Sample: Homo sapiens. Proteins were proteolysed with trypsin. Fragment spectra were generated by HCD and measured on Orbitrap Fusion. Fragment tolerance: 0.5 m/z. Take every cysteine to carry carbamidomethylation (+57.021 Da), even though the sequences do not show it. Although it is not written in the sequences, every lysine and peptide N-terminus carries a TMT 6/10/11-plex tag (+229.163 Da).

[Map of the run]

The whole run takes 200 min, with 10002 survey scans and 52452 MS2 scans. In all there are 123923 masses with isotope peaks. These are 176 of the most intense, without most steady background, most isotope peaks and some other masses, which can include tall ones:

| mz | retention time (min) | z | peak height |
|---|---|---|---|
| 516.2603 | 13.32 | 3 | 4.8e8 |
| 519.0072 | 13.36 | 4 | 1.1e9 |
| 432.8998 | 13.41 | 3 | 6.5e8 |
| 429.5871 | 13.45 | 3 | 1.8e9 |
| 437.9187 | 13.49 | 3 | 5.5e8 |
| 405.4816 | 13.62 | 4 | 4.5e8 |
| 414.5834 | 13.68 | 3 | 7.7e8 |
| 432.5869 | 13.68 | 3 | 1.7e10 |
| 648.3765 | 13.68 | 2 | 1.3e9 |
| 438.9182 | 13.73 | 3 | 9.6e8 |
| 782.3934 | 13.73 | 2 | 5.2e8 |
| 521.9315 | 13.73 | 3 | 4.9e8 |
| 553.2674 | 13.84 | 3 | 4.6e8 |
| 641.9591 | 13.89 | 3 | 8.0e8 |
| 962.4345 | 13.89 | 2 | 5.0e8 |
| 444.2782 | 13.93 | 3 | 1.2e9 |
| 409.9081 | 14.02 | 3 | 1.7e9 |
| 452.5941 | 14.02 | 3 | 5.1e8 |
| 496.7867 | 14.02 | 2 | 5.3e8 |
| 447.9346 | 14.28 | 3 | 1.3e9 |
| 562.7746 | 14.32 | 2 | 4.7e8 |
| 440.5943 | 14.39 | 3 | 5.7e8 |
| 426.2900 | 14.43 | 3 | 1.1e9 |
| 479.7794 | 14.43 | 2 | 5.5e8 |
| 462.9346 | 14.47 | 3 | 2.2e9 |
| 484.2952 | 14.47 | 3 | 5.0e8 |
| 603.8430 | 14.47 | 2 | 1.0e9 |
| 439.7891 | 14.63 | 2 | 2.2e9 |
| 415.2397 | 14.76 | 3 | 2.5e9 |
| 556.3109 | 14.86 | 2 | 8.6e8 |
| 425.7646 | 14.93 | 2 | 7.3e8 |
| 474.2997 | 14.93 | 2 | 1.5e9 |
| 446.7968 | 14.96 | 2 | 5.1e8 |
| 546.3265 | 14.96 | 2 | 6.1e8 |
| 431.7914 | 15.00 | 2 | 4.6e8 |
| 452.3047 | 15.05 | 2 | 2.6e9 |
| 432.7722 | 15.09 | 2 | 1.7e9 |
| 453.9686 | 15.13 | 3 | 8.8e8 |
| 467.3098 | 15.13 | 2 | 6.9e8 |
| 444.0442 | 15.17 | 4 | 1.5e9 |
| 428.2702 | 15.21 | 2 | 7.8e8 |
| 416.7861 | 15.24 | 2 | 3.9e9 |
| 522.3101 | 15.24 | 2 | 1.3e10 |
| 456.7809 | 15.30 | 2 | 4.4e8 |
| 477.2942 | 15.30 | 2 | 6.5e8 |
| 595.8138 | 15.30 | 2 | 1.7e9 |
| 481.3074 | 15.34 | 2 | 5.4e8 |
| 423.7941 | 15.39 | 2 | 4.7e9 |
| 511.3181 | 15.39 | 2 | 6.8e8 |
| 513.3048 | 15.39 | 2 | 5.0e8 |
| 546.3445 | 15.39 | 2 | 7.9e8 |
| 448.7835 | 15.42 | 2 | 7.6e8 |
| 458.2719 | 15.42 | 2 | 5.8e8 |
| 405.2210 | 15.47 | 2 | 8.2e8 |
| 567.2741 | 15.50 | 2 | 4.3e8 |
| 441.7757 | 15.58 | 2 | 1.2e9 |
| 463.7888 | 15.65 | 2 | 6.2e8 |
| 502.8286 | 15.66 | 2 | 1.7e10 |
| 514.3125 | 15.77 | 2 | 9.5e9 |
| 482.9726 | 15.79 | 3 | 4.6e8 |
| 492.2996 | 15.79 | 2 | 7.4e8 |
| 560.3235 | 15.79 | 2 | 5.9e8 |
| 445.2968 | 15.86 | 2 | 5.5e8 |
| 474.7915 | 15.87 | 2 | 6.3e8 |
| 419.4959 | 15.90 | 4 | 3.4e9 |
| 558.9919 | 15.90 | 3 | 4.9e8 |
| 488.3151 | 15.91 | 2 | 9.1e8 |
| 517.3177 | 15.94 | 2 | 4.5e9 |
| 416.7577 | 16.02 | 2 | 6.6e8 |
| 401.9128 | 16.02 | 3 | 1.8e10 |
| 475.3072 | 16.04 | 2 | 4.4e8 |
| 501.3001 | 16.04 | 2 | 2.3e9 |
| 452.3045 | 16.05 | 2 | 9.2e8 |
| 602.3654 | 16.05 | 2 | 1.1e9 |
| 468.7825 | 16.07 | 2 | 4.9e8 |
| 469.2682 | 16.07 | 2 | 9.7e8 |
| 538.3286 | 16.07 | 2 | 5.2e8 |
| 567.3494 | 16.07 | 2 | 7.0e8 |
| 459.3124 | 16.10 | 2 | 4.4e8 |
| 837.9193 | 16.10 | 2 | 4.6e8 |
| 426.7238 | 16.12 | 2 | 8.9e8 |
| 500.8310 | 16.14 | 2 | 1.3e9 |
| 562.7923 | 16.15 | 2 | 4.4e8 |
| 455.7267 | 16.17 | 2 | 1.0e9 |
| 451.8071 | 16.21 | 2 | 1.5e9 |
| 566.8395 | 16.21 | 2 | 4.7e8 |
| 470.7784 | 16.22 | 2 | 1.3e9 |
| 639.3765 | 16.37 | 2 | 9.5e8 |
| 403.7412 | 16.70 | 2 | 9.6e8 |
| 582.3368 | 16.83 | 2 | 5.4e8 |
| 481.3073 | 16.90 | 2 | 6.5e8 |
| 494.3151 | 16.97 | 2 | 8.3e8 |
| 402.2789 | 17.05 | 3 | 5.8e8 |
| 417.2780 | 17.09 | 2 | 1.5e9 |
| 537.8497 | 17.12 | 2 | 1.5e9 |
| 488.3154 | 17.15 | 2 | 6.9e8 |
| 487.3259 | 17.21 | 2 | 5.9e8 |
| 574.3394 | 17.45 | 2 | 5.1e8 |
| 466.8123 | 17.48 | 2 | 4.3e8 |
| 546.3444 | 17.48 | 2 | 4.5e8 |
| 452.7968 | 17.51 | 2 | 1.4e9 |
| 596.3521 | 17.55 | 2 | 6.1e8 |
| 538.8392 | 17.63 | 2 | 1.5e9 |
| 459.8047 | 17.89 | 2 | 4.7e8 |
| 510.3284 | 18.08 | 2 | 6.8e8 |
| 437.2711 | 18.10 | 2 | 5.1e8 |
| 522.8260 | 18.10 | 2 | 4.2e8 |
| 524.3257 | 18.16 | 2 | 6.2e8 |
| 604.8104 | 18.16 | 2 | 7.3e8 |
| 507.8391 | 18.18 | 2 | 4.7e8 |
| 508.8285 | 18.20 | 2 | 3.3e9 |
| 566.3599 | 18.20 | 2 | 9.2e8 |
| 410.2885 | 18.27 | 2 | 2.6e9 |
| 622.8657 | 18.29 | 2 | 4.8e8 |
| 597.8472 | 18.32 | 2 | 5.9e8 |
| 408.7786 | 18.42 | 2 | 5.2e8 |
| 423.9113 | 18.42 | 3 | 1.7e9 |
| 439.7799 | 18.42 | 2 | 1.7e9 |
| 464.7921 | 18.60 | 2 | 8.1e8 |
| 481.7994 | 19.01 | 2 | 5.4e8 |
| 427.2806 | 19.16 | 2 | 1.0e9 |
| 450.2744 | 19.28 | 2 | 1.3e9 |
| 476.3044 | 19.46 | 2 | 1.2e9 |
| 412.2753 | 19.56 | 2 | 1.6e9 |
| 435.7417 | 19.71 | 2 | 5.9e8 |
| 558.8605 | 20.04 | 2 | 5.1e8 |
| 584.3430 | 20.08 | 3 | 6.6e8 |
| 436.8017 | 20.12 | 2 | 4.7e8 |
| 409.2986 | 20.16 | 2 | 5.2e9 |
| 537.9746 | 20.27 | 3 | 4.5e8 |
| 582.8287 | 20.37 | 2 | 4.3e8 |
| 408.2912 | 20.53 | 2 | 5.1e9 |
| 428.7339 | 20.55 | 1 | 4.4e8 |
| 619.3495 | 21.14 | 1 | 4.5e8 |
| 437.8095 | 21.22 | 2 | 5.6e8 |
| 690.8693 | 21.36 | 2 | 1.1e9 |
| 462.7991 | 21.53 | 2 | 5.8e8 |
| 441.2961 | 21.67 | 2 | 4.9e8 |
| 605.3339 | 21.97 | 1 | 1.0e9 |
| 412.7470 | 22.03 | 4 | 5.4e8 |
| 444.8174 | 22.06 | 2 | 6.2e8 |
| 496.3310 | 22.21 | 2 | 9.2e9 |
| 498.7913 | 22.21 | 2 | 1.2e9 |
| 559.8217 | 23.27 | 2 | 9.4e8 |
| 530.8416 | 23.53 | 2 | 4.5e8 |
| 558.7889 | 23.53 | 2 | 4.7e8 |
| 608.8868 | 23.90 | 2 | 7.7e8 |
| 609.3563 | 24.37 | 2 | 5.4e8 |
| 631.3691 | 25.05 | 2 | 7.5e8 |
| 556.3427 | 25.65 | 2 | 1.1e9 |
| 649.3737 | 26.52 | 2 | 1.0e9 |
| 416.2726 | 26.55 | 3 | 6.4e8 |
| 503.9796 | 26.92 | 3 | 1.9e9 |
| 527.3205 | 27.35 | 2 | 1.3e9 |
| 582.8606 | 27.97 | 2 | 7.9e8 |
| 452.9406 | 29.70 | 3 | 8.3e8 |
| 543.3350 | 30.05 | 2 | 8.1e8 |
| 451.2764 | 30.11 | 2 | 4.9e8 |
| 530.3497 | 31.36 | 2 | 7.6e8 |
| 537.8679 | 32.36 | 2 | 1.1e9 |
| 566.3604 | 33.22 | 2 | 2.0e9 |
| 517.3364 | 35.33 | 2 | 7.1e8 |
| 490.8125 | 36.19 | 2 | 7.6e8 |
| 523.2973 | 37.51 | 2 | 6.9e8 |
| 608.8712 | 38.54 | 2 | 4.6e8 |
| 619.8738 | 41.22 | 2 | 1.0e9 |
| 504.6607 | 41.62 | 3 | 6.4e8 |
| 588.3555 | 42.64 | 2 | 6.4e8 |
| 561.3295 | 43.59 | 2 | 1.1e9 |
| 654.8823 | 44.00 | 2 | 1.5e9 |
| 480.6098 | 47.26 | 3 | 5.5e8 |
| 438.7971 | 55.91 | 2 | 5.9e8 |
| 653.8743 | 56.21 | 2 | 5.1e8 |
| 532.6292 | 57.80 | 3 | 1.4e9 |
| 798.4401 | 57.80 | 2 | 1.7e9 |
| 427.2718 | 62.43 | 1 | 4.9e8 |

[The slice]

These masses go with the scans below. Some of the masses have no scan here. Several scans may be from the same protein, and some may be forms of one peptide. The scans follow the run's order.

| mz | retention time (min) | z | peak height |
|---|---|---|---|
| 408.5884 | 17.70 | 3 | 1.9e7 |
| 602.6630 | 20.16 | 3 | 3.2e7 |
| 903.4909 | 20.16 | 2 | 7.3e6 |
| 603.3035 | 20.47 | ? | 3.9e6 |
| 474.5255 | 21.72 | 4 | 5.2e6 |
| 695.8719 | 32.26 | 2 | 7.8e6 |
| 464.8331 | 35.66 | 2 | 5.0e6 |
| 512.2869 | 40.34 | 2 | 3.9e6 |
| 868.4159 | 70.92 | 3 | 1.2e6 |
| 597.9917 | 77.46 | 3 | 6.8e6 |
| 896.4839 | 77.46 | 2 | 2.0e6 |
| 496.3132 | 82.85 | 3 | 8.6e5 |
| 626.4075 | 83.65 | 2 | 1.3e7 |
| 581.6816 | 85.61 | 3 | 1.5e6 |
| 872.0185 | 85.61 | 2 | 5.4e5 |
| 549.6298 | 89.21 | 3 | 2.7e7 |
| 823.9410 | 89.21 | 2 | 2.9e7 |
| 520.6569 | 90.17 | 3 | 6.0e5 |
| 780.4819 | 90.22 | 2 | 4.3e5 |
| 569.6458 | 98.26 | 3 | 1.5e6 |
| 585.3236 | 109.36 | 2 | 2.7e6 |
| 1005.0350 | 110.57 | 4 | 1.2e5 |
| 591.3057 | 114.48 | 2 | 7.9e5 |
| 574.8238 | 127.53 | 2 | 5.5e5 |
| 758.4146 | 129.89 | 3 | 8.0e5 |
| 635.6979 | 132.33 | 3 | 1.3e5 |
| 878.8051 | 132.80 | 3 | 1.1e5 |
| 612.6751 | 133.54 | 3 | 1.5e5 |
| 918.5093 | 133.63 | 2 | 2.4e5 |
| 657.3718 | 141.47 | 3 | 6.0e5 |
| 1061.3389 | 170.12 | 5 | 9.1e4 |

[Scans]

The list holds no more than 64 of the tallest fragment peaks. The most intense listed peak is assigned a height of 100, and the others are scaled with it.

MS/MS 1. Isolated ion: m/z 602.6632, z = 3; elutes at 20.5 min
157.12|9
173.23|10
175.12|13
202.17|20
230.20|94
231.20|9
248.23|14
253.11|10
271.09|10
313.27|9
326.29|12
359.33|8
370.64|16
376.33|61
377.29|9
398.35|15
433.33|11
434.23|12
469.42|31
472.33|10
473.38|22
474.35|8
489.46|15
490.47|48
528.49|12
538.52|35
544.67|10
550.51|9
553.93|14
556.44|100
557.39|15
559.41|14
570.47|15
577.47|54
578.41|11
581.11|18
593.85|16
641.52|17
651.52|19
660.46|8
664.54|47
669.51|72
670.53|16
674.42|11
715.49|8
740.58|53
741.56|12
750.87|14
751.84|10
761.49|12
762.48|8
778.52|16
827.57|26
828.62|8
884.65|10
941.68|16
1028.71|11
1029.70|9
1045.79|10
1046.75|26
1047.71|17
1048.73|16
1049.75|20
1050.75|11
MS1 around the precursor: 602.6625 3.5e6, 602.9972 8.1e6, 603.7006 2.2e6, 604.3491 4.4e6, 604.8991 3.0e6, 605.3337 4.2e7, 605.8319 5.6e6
Shortlist: {"PAASIASGGSNSSNK": "99%"}
Protein: SWI/SNF-related matrix-associated actin-dependent regulator of chromatin subfamily A member 5 (SMARCA5, O60264)
Fragment ions:
b4 556.44
b5 or y12 2+ 669.51
y1 376.33
y3 577.47
b6 or y14 2+ 740.58
y2 490.47
y4 664.54
b4-H2O 538.52
b3 469.42
b7 827.57
y2-NH3 473.38
b5-H2O 651.52
a5 641.52
y5 778.52
b9 941.68
b4 isotope 557.39
b2 398.35
y3-H2O 559.41
y5-NH3 761.49
a4 528.49
y3 isotope 578.41
b10 1028.71
y6 2+ 433.33
b8 884.65
y1 isotope 377.29
y1-NH3 359.33
y2-NH3 isotope 474.35
b7 isotope 828.62

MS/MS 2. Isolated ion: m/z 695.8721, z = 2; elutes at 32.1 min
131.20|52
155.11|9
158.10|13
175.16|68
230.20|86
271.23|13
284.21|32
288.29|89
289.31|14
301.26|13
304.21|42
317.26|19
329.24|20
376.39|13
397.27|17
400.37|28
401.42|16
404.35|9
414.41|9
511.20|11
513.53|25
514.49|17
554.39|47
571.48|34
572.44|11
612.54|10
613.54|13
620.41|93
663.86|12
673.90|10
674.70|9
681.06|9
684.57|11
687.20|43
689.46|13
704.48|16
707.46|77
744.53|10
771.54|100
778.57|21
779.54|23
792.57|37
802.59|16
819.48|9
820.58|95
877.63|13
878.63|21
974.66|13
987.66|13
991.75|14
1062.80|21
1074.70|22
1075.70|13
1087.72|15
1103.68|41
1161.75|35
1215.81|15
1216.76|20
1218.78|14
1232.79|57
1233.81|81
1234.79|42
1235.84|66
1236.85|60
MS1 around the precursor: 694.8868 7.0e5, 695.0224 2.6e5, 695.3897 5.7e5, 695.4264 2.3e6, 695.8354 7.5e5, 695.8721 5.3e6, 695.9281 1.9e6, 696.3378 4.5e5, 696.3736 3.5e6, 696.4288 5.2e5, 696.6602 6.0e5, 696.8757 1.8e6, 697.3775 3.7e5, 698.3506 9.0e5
Shortlist: unidentified

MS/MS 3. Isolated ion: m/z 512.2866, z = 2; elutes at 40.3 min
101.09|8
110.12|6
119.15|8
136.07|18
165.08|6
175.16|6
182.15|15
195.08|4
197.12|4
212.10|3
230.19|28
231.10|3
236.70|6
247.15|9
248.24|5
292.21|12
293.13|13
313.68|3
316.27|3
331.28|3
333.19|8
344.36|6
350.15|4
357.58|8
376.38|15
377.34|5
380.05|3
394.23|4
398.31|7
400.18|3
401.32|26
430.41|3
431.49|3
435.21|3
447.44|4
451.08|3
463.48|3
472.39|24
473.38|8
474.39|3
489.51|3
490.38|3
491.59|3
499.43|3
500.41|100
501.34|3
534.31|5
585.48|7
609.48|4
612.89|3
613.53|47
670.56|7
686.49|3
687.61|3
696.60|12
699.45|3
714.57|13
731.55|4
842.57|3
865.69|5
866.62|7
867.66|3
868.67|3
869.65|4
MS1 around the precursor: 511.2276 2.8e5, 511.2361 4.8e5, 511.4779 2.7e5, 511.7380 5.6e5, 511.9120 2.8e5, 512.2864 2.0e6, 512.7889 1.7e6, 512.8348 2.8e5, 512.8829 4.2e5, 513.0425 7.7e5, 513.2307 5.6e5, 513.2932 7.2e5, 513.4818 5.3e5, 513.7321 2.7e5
Shortlist: {"NGVITQY": "99%"}
Protein: Receptor-type tyrosine-protein phosphatase F (PTPRF, P10586)
Fragment ions:
b3 500.41
b4 613.53
b2 401.32
a3 472.39
Y immonium 136.07
y1 182.15
b5 714.57
y2-NH3 293.13
y2-H2O 292.21
b5-H2O 696.60
a4 585.48
b1 344.36
y3-NH3 394.23
b6 842.57
a1 316.27
b3 isotope 501.34

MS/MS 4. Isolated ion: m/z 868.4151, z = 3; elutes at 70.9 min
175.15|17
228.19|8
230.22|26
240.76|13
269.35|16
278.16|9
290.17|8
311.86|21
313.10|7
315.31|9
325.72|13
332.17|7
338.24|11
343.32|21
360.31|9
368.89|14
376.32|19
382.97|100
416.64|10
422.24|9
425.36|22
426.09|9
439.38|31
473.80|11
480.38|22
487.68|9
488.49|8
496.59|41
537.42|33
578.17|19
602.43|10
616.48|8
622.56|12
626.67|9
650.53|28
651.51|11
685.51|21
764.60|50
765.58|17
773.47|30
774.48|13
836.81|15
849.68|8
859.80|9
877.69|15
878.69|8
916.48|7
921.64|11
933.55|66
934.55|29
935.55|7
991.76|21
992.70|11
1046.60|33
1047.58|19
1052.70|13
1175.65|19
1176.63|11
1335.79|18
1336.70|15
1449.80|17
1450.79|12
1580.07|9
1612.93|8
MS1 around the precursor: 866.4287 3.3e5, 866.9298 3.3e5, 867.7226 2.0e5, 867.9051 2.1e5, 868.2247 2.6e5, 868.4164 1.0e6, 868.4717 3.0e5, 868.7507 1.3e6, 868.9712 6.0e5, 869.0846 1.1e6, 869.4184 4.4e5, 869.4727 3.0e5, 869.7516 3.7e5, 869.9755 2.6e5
Shortlist: {"LHGLNINYNCEICGNYTYR": "99%"}
Protein: Splicing factor 3A subunit 3 (SF3A3, Q12874)
Fragment ions:
b5 2+ 382.97
y7 933.55
b5 764.60
b7 2+ 496.59
y8 1046.60
b3 537.42
y3 439.38
y6 773.47
y7 isotope 934.55
b4 650.53
b2 480.38
b7 991.76
b1 343.32
b8 2+ 578.17
y8 isotope 1047.58
y9 1175.65
y10 1335.79
y11 1449.80
b5 isotope 765.58
y1 175.15
b3 2+ 269.35
b6 877.69
y10 isotope 1336.70
b2 2+ 240.76
y6 isotope 774.48
a4 622.56
y11 isotope 1450.79
y9 isotope 1176.63
b7 isotope 992.70
y2 338.24
b4 isotope 651.51
y4 602.43
y3-NH3 422.24
a1 315.31
a6 849.68
b6 isotope 878.69
y7-NH3 916.48

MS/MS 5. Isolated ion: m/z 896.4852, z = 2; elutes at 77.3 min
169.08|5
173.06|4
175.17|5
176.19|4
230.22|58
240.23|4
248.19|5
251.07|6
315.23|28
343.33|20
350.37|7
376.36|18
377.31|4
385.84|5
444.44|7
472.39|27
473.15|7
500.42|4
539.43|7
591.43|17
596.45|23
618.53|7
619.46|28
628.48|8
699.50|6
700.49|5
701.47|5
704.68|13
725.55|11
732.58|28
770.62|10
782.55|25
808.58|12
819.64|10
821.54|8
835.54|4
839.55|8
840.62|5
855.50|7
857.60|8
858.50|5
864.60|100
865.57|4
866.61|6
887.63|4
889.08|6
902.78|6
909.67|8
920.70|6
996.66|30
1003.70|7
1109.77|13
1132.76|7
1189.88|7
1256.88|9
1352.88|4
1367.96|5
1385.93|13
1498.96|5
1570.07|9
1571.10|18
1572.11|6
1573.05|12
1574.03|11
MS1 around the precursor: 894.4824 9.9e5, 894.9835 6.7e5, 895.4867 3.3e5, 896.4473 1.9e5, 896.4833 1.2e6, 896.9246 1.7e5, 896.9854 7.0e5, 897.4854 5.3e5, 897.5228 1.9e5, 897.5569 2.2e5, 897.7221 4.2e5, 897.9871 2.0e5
Shortlist: {"IEFISTM(+15.99)EGYK": "99%"}
Protein: Gamma-glutamyl hydrolase (GGH, Q92820)
Fragment ions:
b3 619.46
a1 315.23
b4 732.58
b2 472.39
y3 596.45
b1 343.33
y1 376.36
a3 591.43
a4 704.68
y4 or y10 2+ 725.55
b5 819.64
y2 539.43
a2 444.44
y5-NH3 855.50
b6 920.70
precursor-H2O 2+ 887.63
y1 isotope 377.31

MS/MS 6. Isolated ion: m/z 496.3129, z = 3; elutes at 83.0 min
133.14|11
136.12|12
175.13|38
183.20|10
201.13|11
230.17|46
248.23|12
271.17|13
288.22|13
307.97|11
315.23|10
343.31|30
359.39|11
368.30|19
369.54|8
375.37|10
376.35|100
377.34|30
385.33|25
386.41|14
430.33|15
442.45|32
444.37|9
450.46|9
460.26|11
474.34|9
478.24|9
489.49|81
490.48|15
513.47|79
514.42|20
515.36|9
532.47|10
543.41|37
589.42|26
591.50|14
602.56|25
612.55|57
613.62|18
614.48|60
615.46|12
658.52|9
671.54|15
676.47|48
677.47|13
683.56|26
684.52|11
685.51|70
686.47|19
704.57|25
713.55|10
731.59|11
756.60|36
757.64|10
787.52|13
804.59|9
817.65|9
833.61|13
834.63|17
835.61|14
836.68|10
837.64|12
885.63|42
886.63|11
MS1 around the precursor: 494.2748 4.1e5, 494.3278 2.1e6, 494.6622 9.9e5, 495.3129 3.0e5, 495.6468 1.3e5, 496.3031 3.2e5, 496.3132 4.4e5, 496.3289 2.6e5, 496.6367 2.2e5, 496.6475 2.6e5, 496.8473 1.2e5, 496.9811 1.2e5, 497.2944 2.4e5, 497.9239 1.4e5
Shortlist: {"EALAAAELLK": "99%"}
Protein: Transketolase (TKT, P29401)
Fragment ions:
y1 376.35
y2 489.49
b5 685.51
b4 614.48
b7 885.63
b3 543.41
b6 756.60
b5 2+ 343.31
y1 isotope 377.34
y3 602.56
b5 isotope 686.47
b2 430.33
y2 isotope 490.48
b4 isotope 615.46
b7 isotope 886.63
y4 731.59
b1 or y1-NH3 359.39
b6 isotope 757.64
y4-H2O 713.55

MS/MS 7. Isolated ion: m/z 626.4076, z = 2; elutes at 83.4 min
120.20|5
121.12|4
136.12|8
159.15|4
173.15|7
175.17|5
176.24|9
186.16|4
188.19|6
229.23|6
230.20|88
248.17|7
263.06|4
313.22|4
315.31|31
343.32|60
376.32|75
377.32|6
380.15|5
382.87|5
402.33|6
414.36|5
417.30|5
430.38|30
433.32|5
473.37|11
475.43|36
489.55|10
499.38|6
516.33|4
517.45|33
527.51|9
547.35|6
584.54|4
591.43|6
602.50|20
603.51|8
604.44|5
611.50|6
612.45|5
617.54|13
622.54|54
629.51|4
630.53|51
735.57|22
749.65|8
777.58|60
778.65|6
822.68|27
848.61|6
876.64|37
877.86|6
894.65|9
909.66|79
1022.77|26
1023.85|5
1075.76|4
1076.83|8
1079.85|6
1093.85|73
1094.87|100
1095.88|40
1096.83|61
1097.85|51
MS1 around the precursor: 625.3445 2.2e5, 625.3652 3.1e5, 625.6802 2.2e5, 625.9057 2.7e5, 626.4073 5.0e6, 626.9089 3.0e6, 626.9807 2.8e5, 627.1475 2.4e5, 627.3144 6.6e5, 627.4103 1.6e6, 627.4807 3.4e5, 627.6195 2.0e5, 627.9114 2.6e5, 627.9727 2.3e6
Shortlist: {"LSSLFVK": "99%"}
Protein: Stalled ribosome sensor GCN1 (GCN1, Q92616)
Fragment ions:
y6 909.66
y1 376.32
b1 343.32
b5 777.58
y3 622.54
b4 630.53
b6 876.64
y2 475.43
b3 517.45
a1 315.31
b2 430.38
y5 822.68
y4 735.57
a4 602.50
precursor-H2O 2+ 617.54
a3 489.55
a5 749.65
b3-H2O 499.38
y1 isotope 377.32
a2 402.33
b5 isotope 778.65
a6 848.61
F immonium 120.20

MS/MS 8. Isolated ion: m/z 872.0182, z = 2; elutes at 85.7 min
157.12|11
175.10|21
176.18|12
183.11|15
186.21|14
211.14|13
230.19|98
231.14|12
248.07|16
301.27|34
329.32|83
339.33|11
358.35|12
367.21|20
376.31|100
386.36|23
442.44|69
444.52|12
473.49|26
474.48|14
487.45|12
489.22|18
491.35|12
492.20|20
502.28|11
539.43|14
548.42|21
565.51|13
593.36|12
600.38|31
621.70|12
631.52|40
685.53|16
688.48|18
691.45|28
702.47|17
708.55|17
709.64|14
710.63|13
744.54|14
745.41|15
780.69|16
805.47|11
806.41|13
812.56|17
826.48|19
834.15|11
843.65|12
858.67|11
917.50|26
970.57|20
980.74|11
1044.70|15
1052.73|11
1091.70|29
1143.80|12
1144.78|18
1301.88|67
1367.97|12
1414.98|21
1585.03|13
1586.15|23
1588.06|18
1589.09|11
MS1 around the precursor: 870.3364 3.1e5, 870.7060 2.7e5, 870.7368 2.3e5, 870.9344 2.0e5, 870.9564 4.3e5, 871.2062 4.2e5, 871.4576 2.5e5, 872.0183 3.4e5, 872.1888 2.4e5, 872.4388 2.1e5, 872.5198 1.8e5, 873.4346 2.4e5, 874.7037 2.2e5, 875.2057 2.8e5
Shortlist: {"VLPLGVEDTVDK": "99%"}
Protein: Bromodomain and PHD finger-containing protein 3 (BRPF3, Q9ULD4)
Fragment ions:
y1 376.31
b1 329.32
b2 442.44
y10 1301.88
a1 301.27
y8 1091.70
y4 691.45
y6-H2O 917.50
y2-H2O 473.49
y11 1414.98
b3 539.43
y5 806.41
y1-H2O 358.35
b11 1367.97
y2 491.35
b8 1052.73

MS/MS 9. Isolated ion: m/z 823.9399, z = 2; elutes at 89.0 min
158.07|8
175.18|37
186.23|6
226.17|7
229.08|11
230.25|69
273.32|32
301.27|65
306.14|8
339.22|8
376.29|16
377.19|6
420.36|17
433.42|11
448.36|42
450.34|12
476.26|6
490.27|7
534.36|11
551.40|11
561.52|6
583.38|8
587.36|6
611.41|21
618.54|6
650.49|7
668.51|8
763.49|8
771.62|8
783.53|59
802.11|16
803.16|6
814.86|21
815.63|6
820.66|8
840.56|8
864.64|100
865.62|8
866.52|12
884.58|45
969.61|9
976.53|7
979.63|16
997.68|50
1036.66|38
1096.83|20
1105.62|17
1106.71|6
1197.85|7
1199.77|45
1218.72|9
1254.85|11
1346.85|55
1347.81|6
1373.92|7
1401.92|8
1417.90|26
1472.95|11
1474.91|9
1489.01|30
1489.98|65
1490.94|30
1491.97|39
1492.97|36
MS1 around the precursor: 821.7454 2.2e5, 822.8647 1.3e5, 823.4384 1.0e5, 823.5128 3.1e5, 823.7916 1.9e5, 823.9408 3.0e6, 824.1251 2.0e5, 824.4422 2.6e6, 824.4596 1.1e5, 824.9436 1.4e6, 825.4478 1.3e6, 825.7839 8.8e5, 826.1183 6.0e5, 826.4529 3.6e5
Shortlist: {"AFYGDTLVTGFAR": "99%"}
Protein: Methylcrotonoyl-CoA carboxylase beta chain, mitochondrial (MCCC2, Q9HCC0)
Fragment ions:
y8 864.64
b1 301.27
b5 783.53
y12 1346.85
b7 997.68
y11 1199.77
b6 884.58
b2 448.36
y10 1036.66
y1 175.18
a1 273.32
b3 611.41
precursor-H2O 2+ 814.86
b8 1096.83
a2 420.36
y9 979.63
y3-NH3 376.29
b6-H2O 866.52
y4 450.34
y5 551.40
b10 1254.85
b12 1472.95
y5-NH3 534.36
a7 969.61
b4 668.51
b11 1401.92
a3 583.38
y8 isotope 865.62
y7 763.49
a11 1373.92
b9 1197.85
y9 2+ 490.27
y12 isotope 1347.81

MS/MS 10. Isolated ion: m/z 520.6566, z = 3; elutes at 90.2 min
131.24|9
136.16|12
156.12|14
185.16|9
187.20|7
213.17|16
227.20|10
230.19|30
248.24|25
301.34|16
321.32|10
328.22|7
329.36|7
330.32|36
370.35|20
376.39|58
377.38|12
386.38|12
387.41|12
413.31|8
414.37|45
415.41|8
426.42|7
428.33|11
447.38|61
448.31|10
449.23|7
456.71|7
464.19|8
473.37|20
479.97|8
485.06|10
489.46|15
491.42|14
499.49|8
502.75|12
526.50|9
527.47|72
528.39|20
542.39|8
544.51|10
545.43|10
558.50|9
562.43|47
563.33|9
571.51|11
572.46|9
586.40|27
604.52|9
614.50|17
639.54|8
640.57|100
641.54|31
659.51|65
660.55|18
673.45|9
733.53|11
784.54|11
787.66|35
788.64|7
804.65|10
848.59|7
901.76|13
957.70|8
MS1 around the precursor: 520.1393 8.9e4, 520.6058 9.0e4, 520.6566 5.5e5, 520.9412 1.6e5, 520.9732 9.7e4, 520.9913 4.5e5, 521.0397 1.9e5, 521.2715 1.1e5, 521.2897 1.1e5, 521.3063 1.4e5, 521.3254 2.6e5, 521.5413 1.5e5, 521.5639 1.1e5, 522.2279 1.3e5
Shortlist: {"AIILFNPDAK": "99%"}
Protein: Retinoic acid receptor RXR-beta (RXRB, P28702)
Fragment ions:
b4 640.57
b3 527.47
y4 659.51
y2 447.38
y1 376.39
y3 562.43
b2 414.37
y4 2+ 330.32
b5 787.66
b4 isotope 641.54
b3 isotope 528.39
y4 isotope 660.55
b1 301.34
b6 901.76
y1 isotope 377.38
a2 386.38
y3-NH3 545.43
y2 isotope 448.31
y3 isotope 563.33
b2 isotope 415.41
a3 499.49
b5 isotope 788.64

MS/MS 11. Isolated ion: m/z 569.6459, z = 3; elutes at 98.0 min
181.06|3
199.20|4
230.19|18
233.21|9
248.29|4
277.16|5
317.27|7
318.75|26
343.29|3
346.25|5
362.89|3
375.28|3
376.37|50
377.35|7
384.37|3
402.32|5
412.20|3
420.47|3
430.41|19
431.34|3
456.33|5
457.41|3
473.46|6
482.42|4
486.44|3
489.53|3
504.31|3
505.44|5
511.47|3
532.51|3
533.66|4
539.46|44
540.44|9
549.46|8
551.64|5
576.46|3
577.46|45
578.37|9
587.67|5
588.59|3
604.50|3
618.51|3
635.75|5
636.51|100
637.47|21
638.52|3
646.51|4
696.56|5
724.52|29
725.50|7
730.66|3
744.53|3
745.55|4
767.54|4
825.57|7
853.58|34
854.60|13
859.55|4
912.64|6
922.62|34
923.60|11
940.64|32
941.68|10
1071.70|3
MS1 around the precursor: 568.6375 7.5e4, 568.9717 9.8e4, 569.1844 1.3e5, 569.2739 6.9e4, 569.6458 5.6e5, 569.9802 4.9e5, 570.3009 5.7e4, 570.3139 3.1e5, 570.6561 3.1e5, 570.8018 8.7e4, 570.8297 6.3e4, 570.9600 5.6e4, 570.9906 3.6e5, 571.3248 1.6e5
Shortlist: {"SIFFESMPYK": "99%"}
Protein: Serine hydroxymethyltransferase, mitochondrial (SHMT2, P34897) (or a close relative)
Fragment ions:
y3 636.51
y1 376.37
b3 577.46
y2 539.46
b5 853.58
b6-H2O 922.62
b6 940.64
b4 724.52
y3 2+ 318.75
y3 isotope 637.47
b2 430.41
b6-H2O isotope 923.60
b6 isotope 941.68
b3 isotope 578.37
y2 isotope 540.44
a3 549.46
y1 isotope 377.35
b1 317.27
b4 isotope 725.50
a2 402.32
y4 767.54
b2 isotope 431.34
y3-H2O 618.51
b7 1071.70
y4 2+ 384.37

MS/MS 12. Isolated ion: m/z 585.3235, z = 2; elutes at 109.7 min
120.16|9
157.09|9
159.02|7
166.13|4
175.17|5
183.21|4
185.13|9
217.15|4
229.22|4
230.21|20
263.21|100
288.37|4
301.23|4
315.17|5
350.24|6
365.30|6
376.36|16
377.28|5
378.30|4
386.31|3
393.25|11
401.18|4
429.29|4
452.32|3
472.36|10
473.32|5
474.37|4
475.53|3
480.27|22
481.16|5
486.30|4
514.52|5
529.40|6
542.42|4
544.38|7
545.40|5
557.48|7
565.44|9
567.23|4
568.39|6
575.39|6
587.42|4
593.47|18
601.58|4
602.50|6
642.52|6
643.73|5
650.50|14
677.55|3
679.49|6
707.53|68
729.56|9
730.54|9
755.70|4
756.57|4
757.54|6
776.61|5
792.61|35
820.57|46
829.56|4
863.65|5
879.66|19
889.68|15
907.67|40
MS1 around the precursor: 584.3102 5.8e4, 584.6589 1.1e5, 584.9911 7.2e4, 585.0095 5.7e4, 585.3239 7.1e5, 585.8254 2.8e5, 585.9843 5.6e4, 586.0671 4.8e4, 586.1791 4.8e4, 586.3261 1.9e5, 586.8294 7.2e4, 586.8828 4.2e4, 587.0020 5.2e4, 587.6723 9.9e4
Shortlist: {"YSIGGLSPF": "99%"}
Protein: Receptor-type tyrosine-protein phosphatase F (PTPRF, P10586)
Fragment ions:
y2 263.21
b5 707.53
b6 820.57
b7 907.67
a6 792.61
b2 480.27
a7 879.66
b3 593.47
b7-H2O 889.68
b4 650.50
b1 393.25
a3 565.44
F immonium 120.16
a5 679.49
y3 350.24
b3-H2O 575.39
a1 365.30
b2 isotope 481.16
y1 166.13
a2 452.32

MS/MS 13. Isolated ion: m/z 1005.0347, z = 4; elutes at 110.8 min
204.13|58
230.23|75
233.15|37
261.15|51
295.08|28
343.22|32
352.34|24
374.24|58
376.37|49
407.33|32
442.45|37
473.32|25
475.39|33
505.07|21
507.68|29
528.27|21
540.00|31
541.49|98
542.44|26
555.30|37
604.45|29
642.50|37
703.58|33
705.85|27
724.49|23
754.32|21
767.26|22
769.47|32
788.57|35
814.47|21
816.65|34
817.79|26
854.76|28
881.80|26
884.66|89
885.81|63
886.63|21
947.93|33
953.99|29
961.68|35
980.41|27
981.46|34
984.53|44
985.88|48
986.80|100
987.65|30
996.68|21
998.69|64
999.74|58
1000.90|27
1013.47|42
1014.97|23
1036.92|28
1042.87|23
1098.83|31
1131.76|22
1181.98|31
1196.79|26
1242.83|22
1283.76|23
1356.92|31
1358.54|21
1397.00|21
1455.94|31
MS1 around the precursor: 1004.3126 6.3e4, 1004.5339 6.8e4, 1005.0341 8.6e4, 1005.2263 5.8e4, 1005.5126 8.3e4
Shortlist: {"VLVTNGANVNAQSQNGFTPLYMAAQENHLEVVK at M+2": "70%", "VLVTN(+0.98)GANVNAQSQNGFTPLYMAAQENHLEVVK at M+1": "15%"}
The 1 Da shift has two readings: isotope or deamidation.
Protein: Ankyrin-3 (ANK3, Q12955), if the peptide is right
Fragment ions (first sequence):
b3 541.49
b7 884.66
b8 998.69
b7 isotope 885.81
y1 376.37
b4 642.50
b2 442.45
y5 816.65
y2 475.39
y4 703.58
y16 2+ 1036.92
b3 isotope 542.44
y8 1196.79
y4 2+ 352.34

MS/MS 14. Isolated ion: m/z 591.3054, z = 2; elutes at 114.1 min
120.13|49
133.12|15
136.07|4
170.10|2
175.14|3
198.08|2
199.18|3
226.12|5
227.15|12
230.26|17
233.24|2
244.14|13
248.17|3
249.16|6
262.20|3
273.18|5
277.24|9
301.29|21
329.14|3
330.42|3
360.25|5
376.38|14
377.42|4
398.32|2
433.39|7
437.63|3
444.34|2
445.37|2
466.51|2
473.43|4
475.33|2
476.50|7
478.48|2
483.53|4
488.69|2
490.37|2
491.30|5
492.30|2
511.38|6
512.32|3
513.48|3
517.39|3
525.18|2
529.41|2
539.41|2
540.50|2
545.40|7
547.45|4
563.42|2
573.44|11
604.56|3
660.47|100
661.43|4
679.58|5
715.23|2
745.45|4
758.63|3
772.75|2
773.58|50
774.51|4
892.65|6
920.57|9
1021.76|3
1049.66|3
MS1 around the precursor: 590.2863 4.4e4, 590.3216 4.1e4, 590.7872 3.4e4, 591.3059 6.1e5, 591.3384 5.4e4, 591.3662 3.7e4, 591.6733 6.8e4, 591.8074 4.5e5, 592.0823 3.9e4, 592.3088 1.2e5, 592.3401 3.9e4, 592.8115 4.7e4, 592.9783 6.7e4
Shortlist: {"APFDLFEN": "99%"}
Protein: Heat shock protein HSP 90-alpha (HSP90AA1, P07900) (or a close relative)
Fragment ions:
b4 660.47
b5 773.58
F immonium 120.13
b1 301.29
y1 133.12
y2-H2O 244.14
b6 920.57
b3 545.40
a1 273.18
b4 isotope 661.43
b5 isotope 774.51
b7 1049.66
a3 517.39
y2 262.20
b2 398.32

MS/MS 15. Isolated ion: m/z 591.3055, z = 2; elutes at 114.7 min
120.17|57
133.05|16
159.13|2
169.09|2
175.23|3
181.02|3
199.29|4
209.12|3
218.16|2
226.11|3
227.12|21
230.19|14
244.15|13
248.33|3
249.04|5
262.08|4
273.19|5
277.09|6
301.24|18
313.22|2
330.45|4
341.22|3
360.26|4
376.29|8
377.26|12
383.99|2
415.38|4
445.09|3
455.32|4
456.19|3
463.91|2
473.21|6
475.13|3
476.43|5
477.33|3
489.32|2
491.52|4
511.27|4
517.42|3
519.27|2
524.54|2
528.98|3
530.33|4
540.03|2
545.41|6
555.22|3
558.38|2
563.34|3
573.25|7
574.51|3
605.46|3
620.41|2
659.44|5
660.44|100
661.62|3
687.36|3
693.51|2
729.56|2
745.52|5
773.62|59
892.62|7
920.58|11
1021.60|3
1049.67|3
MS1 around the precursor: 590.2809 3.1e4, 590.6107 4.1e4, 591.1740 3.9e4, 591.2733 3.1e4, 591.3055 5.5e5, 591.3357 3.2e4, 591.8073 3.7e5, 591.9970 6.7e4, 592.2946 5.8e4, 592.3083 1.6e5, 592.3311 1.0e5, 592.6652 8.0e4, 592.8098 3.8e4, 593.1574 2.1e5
Same precursor as scan 14. Recurring here: that scan's b1, b3, b4, b5, b6, b7, y1 and y2.
Shortlist: {"APFDLFEN": "99%"}
Protein: Heat shock protein HSP 90-alpha (HSP90AA1, P07900) (or a close relative)
Fragment ions:
b4 660.44
b5 773.62
F immonium 120.17
b1 301.24
y1 133.05
y2-H2O 244.15
b6 920.58
a6 892.62
b3 545.41
a1 273.19
a5 745.52
y2 262.08
b4 isotope 661.62
a3 517.42
b7 1049.67
a7 1021.60
y5-NH3 620.41

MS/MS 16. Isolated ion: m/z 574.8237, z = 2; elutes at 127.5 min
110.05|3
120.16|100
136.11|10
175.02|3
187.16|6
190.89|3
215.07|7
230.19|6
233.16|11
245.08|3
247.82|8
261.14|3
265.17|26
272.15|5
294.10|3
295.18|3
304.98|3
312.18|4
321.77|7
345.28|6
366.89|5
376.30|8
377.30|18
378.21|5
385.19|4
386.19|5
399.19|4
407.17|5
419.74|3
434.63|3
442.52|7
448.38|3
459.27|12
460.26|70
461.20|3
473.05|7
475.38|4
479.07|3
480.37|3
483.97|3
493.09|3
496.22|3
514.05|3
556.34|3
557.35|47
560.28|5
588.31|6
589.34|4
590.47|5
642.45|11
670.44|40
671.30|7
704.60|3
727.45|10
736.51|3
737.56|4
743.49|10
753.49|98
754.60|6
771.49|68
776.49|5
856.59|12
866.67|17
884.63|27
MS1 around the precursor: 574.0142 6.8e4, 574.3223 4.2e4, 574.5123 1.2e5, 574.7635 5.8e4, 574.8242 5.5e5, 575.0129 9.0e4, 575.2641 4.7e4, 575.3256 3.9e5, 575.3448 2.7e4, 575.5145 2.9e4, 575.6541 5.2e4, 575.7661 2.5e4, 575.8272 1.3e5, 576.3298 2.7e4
Shortlist: {"DDPITLFV": "99%"}
Protein: Neutral alpha-glucosidase AB (GANAB, Q14697)
Fragment ions:
F immonium 120.16
b5-H2O 753.49
b2 460.26
b5 771.49
b3 557.35
b4 670.44
b6 884.63
y2 265.17
b6-H2O 866.67
a6 856.59
a4 642.45
a5 743.49
b4 isotope 671.30
b5-H2O isotope 754.60
b1 345.28
b2 isotope 461.20

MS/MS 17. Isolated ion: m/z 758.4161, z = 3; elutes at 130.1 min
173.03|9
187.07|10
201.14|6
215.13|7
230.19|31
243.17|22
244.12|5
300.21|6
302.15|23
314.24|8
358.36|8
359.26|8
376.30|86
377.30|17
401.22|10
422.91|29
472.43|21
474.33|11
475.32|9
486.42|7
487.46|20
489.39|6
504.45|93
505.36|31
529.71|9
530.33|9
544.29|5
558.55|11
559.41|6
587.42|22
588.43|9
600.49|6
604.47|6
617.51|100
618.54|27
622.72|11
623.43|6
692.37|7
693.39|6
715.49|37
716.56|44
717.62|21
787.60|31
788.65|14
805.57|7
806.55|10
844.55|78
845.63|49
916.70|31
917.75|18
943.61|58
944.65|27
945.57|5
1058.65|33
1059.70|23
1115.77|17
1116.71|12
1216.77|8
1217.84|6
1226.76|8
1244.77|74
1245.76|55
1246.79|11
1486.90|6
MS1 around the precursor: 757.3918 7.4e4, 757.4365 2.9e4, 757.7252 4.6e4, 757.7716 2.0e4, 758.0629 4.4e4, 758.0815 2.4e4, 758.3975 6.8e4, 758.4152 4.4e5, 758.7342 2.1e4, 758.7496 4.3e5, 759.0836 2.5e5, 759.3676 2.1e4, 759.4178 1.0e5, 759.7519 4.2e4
Shortlist: {"EDLQEVDGEIEAVLQK": "99%"}
Protein: Nuclear valosin-containing protein-like (NVL, O15381)
Fragment ions:
y3 617.51
y2 504.45
y1 376.30
b5 844.55
b9 1244.77
b6 943.61
b9 isotope 1245.76
b5 isotope 845.63
y4 716.56
b4 or y11 2+ 715.49
b7 1058.65
y5 787.60
y2 isotope 505.36
y6 916.70
b5 2+ 422.91
b6 isotope 944.65
y3 isotope 618.54
b7 isotope 1059.70
b3 587.42
y4 isotope 717.62
b6 2+ 472.43
y2-NH3 487.46
y6 isotope 917.75
b8 1115.77
y1 isotope 377.30
y5 isotope 788.65
b8 isotope 1116.71
b9 2+ 622.72
b2 474.33
b8 2+ 558.55
b3 isotope 588.43
b9-H2O 1226.76
y1-H2O or b4 2+ 358.36
y2-H2O 486.42
y3-NH3 600.49
b11 1486.90

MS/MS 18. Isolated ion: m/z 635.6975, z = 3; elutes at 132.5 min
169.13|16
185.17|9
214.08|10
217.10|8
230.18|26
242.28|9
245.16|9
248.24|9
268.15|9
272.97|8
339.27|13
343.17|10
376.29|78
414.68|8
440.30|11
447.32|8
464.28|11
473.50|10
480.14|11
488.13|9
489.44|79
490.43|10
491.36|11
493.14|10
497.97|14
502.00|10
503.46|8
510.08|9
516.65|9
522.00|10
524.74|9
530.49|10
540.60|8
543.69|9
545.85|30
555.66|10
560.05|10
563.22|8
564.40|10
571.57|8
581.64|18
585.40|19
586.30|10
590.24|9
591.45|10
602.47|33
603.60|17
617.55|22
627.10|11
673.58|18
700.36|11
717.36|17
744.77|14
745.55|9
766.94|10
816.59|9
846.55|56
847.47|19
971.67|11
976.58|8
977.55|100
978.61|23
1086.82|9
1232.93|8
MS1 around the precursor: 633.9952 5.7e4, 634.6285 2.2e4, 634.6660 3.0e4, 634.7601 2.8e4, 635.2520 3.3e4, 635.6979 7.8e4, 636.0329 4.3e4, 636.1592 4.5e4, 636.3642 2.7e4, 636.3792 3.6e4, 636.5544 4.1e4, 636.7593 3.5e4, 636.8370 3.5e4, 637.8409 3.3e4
Shortlist: {"DSLGDEMLAAALLK": "99%"}
Protein: Zinc finger protein 3 (ZNF3, P17036)
Fragment ions:
b7 977.55
y2 489.44
y1 376.29
b6 846.55
y3 or b4 602.47
b8 2+ 545.85
b7 isotope 978.61
b6 isotope 847.47
y4 673.58
b9 2+ 581.64
b5 717.36
y5 744.77
y8 2+ 530.49
y2 isotope 490.43

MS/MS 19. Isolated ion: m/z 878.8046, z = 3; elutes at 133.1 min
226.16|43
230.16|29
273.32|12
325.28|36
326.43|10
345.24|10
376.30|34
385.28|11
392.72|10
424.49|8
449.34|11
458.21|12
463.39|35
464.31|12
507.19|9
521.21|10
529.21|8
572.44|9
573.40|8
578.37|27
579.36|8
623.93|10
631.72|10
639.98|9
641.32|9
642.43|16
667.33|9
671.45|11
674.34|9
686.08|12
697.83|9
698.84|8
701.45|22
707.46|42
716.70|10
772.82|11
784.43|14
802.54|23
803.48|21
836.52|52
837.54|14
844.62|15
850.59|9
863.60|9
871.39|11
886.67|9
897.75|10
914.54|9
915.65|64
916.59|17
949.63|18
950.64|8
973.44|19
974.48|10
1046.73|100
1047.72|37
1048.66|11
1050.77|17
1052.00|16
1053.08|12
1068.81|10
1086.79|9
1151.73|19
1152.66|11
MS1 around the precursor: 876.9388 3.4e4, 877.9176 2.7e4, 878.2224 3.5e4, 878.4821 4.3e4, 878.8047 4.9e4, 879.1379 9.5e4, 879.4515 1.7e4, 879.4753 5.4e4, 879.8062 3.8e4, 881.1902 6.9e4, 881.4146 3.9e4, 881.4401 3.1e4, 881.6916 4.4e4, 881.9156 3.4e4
Shortlist: {"DVQETLMPQVLTTLEEDSK": "99%"}
Protein: Dynein axonemal assembly factor 5 (DNAAF5, Q86Y56)
Fragment ions:
b7 1046.73
b6 915.65
y5 836.52
y4 707.46
b7 isotope 1047.72
y2 463.39
y1 376.30
y3 578.37
b5 802.54
b4 701.45
y8 1151.73
y6 949.63
b6 isotope 916.59
y7 1050.77
y5 isotope 837.54
y2 isotope 464.31
b10 2+ 686.08
y8 isotope 1152.66
b1 345.24
b17 2+ 1086.79
b3 572.44
y3 isotope 579.36
y6 isotope 950.64

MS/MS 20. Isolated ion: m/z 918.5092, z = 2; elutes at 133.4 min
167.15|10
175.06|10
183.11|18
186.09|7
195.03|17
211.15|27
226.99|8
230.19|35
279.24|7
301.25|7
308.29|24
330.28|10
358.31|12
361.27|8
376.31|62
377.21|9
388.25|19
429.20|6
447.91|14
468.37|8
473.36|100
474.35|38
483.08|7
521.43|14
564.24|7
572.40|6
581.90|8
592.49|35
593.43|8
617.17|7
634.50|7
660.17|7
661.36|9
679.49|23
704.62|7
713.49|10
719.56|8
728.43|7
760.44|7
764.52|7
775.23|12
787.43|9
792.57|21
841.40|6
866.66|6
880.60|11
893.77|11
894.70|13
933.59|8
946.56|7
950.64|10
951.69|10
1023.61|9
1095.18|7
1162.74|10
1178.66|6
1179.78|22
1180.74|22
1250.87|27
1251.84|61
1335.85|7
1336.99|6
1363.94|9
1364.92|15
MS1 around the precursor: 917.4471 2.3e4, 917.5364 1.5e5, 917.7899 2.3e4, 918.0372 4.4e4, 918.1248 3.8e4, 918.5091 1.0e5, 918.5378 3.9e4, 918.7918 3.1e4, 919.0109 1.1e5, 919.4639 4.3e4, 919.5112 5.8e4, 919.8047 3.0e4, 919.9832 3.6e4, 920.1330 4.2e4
Shortlist: {"QYASLTGTQALPPLF": "99%"}
Protein: Neutral alpha-glucosidase AB (GANAB, Q14697)
Fragment ions:
y4 473.36
y3 376.31
y4 isotope 474.35
b3 592.49
b10 1250.87
b4 679.49
b9 1179.78
b5 792.57
b2 521.43
b1 358.31
b6 893.77
b7 950.64
b9-NH3 1162.74
a1 330.28
b4-H2O 661.36
b11 1363.94
y3 isotope 377.21
b3 isotope 593.43
b7-NH3 933.59
a5 764.52
y2 279.24
a11 1335.85

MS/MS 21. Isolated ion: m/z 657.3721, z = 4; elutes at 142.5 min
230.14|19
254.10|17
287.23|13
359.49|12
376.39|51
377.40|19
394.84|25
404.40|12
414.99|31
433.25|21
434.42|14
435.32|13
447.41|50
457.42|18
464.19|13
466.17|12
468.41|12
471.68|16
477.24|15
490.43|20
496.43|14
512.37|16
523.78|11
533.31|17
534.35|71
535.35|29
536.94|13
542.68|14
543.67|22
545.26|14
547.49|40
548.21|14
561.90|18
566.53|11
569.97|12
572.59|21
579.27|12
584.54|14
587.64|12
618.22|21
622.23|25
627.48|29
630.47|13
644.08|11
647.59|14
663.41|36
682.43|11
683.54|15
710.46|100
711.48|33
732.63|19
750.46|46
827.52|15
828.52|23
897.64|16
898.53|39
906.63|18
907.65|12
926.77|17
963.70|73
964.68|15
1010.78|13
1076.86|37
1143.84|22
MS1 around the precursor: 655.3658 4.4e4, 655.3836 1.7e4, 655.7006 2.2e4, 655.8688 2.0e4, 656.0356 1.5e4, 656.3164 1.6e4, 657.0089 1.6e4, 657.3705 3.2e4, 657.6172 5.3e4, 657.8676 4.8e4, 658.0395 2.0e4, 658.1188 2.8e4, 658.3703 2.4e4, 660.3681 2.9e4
Shortlist: {"IFGYPVGIVGNNGVLFSESAK": "99%"}
Protein: Methylcrotonoyl-CoA carboxylase beta chain, mitochondrial (MCCC2, Q9HCC0)
Fragment ions:
b4 710.46
b7 963.70
y3 534.35
y1 376.39
y2 447.41
y5 750.46
b3 547.49
b8 1076.86
y4 663.41
b4 isotope 711.48
y3 isotope 535.35
b2 490.43
y1 isotope 377.40
b6 906.63
y6 897.64
b7 isotope 964.68
y7 1010.78
b6 isotope 907.65

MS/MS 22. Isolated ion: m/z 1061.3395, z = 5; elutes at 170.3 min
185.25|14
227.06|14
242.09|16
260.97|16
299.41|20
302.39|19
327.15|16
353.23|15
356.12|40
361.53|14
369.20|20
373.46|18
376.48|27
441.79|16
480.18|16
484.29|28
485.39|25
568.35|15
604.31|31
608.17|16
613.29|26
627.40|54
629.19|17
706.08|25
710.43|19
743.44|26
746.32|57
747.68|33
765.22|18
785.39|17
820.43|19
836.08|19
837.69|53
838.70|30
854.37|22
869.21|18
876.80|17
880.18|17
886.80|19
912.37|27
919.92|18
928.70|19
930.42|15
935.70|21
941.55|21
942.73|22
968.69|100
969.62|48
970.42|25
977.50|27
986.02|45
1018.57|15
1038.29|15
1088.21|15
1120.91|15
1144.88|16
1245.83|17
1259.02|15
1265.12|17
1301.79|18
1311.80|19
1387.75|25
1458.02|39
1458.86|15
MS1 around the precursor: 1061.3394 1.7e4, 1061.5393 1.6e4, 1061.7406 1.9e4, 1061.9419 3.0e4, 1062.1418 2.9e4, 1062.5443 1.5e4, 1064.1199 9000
Shortlist: unassigned

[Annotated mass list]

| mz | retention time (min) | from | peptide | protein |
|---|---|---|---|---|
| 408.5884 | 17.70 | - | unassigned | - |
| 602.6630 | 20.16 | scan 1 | PAASIASGGSNSSNK | SMARCA5 |
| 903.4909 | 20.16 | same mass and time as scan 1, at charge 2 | PAASIASGGSNSSNK | SMARCA5 |
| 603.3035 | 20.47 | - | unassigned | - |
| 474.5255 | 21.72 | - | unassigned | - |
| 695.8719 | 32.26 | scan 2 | unassigned | - |
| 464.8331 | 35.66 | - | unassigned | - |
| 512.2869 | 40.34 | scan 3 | NGVITQY | PTPRF |
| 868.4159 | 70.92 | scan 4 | LHGLNINYNCEICGNYTYR | SF3A3 |
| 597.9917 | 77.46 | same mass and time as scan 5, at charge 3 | IEFISTM(+15.99)EGYK | GGH |
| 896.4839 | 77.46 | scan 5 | IEFISTM(+15.99)EGYK | GGH |
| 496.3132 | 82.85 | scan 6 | EALAAAELLK | TKT |
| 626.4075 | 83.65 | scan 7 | LSSLFVK | GCN1 |
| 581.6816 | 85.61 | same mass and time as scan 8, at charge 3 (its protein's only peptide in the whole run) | VLPLGVEDTVDK | BRPF3 (rests on one peptide) |
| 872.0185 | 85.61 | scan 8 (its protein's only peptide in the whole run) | VLPLGVEDTVDK | BRPF3 (rests on one peptide) |
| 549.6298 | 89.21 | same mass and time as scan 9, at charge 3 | AFYGDTLVTGFAR | MCCC2 |
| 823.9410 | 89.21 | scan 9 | AFYGDTLVTGFAR | MCCC2 |
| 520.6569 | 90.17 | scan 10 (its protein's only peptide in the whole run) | AIILFNPDAK | RXRB (rests on one peptide) |
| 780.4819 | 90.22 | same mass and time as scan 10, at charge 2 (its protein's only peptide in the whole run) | AIILFNPDAK | RXRB (rests on one peptide) |
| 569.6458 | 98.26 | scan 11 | SIFFESMPYK | SHMT2 (or a close relative) |
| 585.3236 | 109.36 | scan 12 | YSIGGLSPF | PTPRF |
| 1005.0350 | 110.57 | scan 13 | VLVTNGANVNAQSQNGFTPLYMAAQENHLEVVK at M+2 (uncertain) | ANK3, if the peptide is right |
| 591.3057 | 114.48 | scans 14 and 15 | APFDLFEN | HSP90AA1 (or a close relative) |
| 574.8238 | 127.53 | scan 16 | DDPITLFV | GANAB |
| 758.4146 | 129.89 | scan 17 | EDLQEVDGEIEAVLQK | NVL |
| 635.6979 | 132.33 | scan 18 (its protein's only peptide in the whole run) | DSLGDEMLAAALLK | ZNF3 (rests on one peptide) |
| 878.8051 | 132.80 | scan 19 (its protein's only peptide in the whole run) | DVQETLMPQVLTTLEEDSK | DNAAF5 (rests on one peptide) |
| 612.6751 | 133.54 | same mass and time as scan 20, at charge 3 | QYASLTGTQALPPLF | GANAB |
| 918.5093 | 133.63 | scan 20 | QYASLTGTQALPPLF | GANAB |
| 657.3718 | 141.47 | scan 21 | IFGYPVGIVGNNGVLFSESAK | MCCC2 |
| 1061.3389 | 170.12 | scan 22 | unassigned | - |

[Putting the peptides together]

- Scans 3 and 12: 2 peptides of Receptor-type tyrosine-protein phosphatase F (PTPRF, P10586). These scans cover residues 374-382 and 636-642 of its 1907 residues.
- Scans 9 and 21: 2 peptides of Methylcrotonoyl-CoA carboxylase beta chain, mitochondrial (MCCC2, Q9HCC0). These scans cover residues 349-382 of its 563 residues.
- Scans 16 and 20: 2 peptides of Neutral alpha-glucosidase AB (GANAB, Q14697). These scans cover residues 378-392 and 825-832 of its 944 residues.